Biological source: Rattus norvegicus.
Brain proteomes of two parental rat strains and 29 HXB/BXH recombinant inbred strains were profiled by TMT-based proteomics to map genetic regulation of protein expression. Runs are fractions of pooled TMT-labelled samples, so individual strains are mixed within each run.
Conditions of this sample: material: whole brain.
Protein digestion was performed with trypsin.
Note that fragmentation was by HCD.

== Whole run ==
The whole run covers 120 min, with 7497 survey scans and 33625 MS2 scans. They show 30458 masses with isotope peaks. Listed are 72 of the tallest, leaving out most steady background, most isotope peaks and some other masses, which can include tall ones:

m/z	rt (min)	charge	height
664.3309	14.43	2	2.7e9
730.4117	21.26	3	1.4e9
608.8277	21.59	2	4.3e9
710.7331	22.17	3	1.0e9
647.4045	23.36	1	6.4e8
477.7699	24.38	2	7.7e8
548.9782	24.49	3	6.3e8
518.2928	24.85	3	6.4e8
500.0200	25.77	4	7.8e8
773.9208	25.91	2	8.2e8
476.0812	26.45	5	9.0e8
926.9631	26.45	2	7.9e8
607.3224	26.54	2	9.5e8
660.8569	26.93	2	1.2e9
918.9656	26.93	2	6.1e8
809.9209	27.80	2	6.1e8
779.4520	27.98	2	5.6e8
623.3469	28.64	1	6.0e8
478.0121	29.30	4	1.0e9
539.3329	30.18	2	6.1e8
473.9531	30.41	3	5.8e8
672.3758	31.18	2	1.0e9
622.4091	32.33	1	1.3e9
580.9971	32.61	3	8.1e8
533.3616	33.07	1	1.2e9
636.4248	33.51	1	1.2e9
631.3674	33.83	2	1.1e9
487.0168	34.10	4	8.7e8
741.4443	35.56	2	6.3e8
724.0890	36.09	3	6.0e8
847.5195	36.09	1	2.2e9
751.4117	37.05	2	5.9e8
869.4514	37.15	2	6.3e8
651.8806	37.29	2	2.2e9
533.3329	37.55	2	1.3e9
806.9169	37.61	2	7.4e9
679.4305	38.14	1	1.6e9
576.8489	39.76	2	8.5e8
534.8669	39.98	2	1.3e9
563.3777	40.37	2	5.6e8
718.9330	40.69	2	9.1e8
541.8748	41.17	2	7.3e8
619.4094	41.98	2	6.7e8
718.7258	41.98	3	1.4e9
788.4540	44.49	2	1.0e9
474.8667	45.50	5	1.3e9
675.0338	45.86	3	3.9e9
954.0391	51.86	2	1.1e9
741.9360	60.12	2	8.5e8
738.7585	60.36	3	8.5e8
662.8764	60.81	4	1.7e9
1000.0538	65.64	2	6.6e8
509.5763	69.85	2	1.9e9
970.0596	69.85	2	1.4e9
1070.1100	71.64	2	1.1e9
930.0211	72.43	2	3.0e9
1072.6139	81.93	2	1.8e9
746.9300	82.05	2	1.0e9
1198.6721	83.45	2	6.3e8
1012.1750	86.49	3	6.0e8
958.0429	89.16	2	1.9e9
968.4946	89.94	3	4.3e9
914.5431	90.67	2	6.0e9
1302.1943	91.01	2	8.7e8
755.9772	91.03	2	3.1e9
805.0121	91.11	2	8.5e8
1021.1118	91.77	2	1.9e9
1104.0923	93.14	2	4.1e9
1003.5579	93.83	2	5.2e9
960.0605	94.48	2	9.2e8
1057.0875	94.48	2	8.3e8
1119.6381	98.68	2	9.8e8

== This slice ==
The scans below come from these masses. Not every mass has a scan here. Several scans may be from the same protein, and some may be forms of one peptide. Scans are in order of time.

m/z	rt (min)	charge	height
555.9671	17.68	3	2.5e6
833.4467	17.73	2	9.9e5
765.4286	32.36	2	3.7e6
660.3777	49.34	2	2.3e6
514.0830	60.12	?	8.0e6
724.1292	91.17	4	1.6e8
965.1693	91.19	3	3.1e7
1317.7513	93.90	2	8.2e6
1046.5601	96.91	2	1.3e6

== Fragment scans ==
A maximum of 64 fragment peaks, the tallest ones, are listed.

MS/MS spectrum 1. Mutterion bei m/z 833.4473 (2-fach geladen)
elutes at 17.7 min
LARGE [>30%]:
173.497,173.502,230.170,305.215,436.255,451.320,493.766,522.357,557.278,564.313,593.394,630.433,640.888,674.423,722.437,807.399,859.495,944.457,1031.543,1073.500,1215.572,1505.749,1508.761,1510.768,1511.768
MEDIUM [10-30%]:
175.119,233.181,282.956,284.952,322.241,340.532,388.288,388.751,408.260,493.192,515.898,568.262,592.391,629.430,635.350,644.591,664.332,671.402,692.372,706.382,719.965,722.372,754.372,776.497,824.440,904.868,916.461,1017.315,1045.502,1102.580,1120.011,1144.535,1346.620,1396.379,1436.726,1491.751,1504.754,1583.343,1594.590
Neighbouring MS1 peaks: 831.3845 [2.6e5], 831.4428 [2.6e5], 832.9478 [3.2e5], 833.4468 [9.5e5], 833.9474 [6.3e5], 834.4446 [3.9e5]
Fragment assignments: 451.320 -> y1+ +K[+304.2071]; 522.357 -> y2+ +A; 593.394 -> y3+ +A; 722.437 -> y4+ +E; 859.495 -> y5+ +H; 1031.543 -> y7+ +GD; 1102.580 -> y8+ +A; 436.255 -> b1+ +[+304.2071]-M; 564.313 -> b2+ +Q; 635.350 -> b3+ +A; 692.372 -> b4+ +G; 807.399 -> b5+ +D; 944.457 -> b6+ +H; 1073.500 -> b7+ +E; 1144.535 -> b8+ +A; 1215.572 -> b9+ +A; 408.260 -> a1+; 916.461 -> a6+; 1045.502 -> a7+; 824.440 -> p-H2O++; 305.215 -> intact tag
Proposed sequence: [+304.2071]-MQAGDHEAAK[+304.2071]
Confidence in the match: 0.99

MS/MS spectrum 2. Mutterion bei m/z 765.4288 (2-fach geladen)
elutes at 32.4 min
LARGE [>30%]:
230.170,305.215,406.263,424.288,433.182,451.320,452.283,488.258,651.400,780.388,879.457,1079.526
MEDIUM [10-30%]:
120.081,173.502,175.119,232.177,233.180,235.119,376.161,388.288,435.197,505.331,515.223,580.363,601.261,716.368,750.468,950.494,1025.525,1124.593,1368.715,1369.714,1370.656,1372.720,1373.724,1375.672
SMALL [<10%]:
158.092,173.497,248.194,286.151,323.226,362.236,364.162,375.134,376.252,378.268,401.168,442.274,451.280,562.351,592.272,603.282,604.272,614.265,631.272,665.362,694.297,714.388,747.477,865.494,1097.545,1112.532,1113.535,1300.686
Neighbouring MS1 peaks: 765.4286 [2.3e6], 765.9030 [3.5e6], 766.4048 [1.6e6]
Fragment assignments: 451.320 -> y1+ +K[+304.2071]; 580.363 -> y2+ +E; 651.400 -> y3+ +A; 750.468 -> y4+ +V; 865.494 -> y5+ +D; 1025.525 -> y6+ +C[+57.0215]; 1124.593 -> y7+ +V; 406.263 -> b1+ +[+304.2071]-T; 505.331 -> b2+ +V; 665.362 -> b3+ +C[+57.0215]; 780.388 -> b4+ +D; 879.457 -> b5+ +V; 950.494 -> b6+ +A; 562.351 -> y2-H2O+; 378.268 -> a1+; 375.134 -> int VC[+57.0215]D; 305.215 -> intact tag
Proposed sequence: [+304.2071]-TVC[+57.0215]DVAEK[+304.2071]
Confidence in the match: 0.99

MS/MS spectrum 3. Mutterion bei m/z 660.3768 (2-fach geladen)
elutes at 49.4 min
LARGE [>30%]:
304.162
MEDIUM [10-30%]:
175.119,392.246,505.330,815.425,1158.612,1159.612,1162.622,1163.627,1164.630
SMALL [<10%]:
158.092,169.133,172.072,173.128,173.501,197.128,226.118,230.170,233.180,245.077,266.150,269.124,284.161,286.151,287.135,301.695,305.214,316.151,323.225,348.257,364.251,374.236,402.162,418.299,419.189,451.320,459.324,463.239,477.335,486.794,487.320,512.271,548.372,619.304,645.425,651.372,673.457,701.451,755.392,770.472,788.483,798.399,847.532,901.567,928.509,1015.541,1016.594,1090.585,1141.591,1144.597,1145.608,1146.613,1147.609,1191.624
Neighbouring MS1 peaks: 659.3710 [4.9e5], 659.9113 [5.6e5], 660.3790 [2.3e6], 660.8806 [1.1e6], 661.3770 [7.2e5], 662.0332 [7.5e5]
Fragment assignments: 175.119 -> y1+ +R; 304.162 -> y2+ +E; 419.189 -> y3+ +D; 619.304 -> y5+ +SL; 815.425 -> y7+ +PV; 928.509 -> y8+ +I; 392.246 -> b1+ +[+304.2071]-S; 505.330 -> b2+ +I; 701.451 -> b4+ +PV; 788.483 -> b5+ +S; 901.567 -> b6+ +L; 1016.594 -> b7+ +D; 158.092 -> y1-NH3+; 286.151 -> y2-H2O+; 287.135 -> y2-NH3+; 402.162 -> y3-NH3+; 798.399 -> y7-NH3+; 487.320 -> b2-H2O+; 770.472 -> b5-H2O+; 364.251 -> a1+; 477.335 -> a2+; 673.457 -> a4+; 651.372 -> p-H2O++; 169.133 -> int PV-CO; 197.128 -> int PV; 245.077 -> int DE; 266.150 -> int PVS-H2O; 284.161 -> int PVS; 316.151 -> int SLD; 512.271 -> int PVSLD; 305.214 -> intact tag
Proposed sequence: [+304.2071]-SIPVSLDER
Confidence in the match: 0.99

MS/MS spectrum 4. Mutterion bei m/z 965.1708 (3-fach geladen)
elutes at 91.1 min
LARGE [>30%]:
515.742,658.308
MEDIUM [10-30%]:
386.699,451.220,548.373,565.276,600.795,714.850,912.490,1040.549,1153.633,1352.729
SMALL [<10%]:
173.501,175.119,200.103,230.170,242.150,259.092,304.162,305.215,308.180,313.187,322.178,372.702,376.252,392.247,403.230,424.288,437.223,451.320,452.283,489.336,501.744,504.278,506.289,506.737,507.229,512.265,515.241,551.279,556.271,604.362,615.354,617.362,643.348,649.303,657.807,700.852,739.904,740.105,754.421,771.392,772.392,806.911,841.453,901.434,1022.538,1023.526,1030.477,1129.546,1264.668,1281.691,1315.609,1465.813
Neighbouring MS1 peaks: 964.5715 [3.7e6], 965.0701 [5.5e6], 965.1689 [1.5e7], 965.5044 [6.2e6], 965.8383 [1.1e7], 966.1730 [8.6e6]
Fragment assignments: 175.119 -> y1+ +R; 304.162 -> y2+ +E; 403.230 -> y3+ +V; 504.278 -> y4+ +T; 617.362 -> y5+ +I; 754.421 -> y6+ +H; 841.453 -> y7+ +S; 912.490 -> y8+ +A; 1040.549 -> y9+ +Q; 1153.633 -> y10+ +I; 1281.691 -> y11+ +Q; 1352.729 -> y12+ +A; 1465.813 -> y13+ +L; 392.247 -> b1+ +[+304.2071]-S; 506.289 -> b2+ +N; 643.348 -> b3+ +H; 322.178 -> b3++; 772.392 -> b4+ +E; 386.699 -> b4++; 901.434 -> b5+ +E; 451.220 -> b5++; 1030.477 -> b6+ +E; 515.742 -> b6++; 1129.546 -> b7+ +V; 565.276 -> b7++; 600.795 -> b8++ +A; 1315.609 -> b9+ +D; 658.308 -> b9++; 714.850 -> b10++ +L; 771.392 -> b11++ +L; 806.911 -> b12++ +A; 1022.538 -> y9-H2O+; 1023.526 -> y9-NH3+; 512.265 -> y9-NH3++; 1264.668 -> y11-NH3+; 506.737 -> b6-H2O++; 507.229 -> b6-NH3++; 556.271 -> b7-H2O++; 649.303 -> b9-H2O++; 615.354 -> a3+; 200.103 -> int AQ; 242.150 -> int QI; 259.092 -> int EE; 313.187 -> int LAQ; 305.215 -> intact tag
Proposed sequence: [+304.2071]-SNHEEEVADLLAQIQASHITVER
Confidence in the match: 0.99

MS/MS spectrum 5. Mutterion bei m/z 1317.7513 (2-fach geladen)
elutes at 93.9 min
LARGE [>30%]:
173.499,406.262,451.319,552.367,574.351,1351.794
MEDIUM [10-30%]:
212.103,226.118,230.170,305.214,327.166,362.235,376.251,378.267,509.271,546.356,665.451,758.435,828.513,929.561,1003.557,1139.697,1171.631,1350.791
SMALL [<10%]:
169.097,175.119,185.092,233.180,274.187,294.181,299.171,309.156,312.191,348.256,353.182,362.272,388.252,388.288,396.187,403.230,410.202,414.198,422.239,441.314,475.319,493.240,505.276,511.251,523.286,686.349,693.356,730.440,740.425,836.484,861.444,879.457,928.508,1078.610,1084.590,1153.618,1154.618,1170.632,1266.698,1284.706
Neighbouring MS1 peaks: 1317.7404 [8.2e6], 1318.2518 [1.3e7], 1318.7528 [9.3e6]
Fragment assignments: 451.319 -> y1+ +K[+304.2071]; 552.367 -> y2+ +T; 665.451 -> y3+ +L; 828.513 -> y4+ +Y; 929.561 -> y5+ +T; 1139.697 -> y7+ +PI; 1350.791 -> y9+ +PN; 406.262 -> b1+ +[+304.2071]-T; 574.351 -> b3+ +PA; 758.435 -> b5+ +PS; 1084.590 -> b8+ +PQT; 1171.631 -> b9+ +S; 1284.706 -> b10+ +I; 740.425 -> b5-H2O+; 1153.618 -> b9-H2O+; 1266.698 -> b10-H2O+; 378.267 -> a1+; 475.319 -> a2+; 546.356 -> a3+; 730.440 -> a5+; 169.097 -> int PA; 185.092 -> int PS; 212.103 -> int PN; 226.118 -> int PQ; 294.181 -> int PIT-H2O; 309.156 -> int PNP; 312.191 -> int PIT; 327.166 -> int PQT; 353.182 -> int PAPS; 410.202 -> int PSPQ; 414.198 -> int SPQT; 422.239 -> int IPNP; 511.251 -> int PSPQT; 523.286 -> int PNPIT; 686.349 -> int PNPITY; 305.214 -> intact tag; 1154.618 -> b9-H2O+ iso1; 1351.794 -> y9+ iso1
Proposed sequence: [+304.2071]-TPAPSPQTSIPNPITYLTK[+304.2071]
Confidence in the match: 0.99

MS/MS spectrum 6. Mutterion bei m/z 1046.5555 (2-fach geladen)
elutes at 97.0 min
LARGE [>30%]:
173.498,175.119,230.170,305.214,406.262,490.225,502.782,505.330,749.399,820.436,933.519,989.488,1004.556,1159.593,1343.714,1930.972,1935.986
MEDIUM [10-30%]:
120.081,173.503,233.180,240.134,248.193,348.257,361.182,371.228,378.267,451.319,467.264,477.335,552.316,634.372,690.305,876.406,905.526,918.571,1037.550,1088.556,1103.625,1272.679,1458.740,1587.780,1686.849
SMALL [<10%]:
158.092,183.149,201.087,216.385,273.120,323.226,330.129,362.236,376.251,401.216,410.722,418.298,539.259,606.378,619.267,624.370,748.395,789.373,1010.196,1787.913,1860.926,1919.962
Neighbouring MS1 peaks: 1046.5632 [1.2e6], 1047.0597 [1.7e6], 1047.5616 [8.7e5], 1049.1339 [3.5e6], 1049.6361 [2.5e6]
Fragment assignments: 175.119 -> y1+ +R; 361.182 -> y3+ +AD; 490.225 -> y4+ +E; 619.267 -> y5+ +E; 690.305 -> y6+ +A; 789.373 -> y7+ +V; 876.406 -> y8+ +S; 989.488 -> y9+ +L; 1088.556 -> y10+ +V; 1159.593 -> y11+ +A; 1272.679 -> y12+ +I; 1343.714 -> y13+ +A; 1458.740 -> y14+ +D; 1587.780 -> y15+ +E; 1686.849 -> y16+ +V; 406.262 -> b1+ +[+304.2071]-T; 505.330 -> b2+ +V; 634.372 -> b3+ +E; 749.399 -> b4+ +D; 820.436 -> b5+ +A; 933.519 -> b6+ +I; 1004.556 -> b7+ +A; 1103.625 -> b8+ +V; 158.092 -> y1-NH3+; 273.120 -> y2-NH3+; 378.267 -> a1+; 477.335 -> a2+; 606.378 -> a3+; 905.526 -> a6+; 1037.550 -> p-H2O++; 201.087 -> int AE; 330.129 -> int AEE; 371.228 -> int AVLS; 305.214 -> intact tag
Proposed sequence: [+304.2071]-TVEDAIAVLSVAEEADR
Confidence in the match: 0.99

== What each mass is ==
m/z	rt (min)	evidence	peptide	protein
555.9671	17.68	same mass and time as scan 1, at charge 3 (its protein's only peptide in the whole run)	[+304.2071]-MQAGDHEAAK[+304.2071]	Camk4 (rests on one peptide)
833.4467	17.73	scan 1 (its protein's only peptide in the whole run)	[+304.2071]-MQAGDHEAAK[+304.2071]	Camk4 (rests on one peptide)
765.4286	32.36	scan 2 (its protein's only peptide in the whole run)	[+304.2071]-TVC[+57.0215]DVAEK[+304.2071]	Plin3 (rests on one peptide)
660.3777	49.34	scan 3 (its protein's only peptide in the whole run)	[+304.2071]-SIPVSLDER	Dmxl1 (rests on one peptide)
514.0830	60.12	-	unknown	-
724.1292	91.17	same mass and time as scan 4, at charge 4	[+304.2071]-SNHEEEVADLLAQIQASHITVER	Nefm
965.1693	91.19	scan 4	[+304.2071]-SNHEEEVADLLAQIQASHITVER	Nefm
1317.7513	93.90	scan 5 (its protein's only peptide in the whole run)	[+304.2071]-TPAPSPQTSIPNPITYLTK[+304.2071]	Ndufb10 (rests on one peptide)
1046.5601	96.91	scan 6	[+304.2071]-TVEDAIAVLSVAEEADR	Ccdc124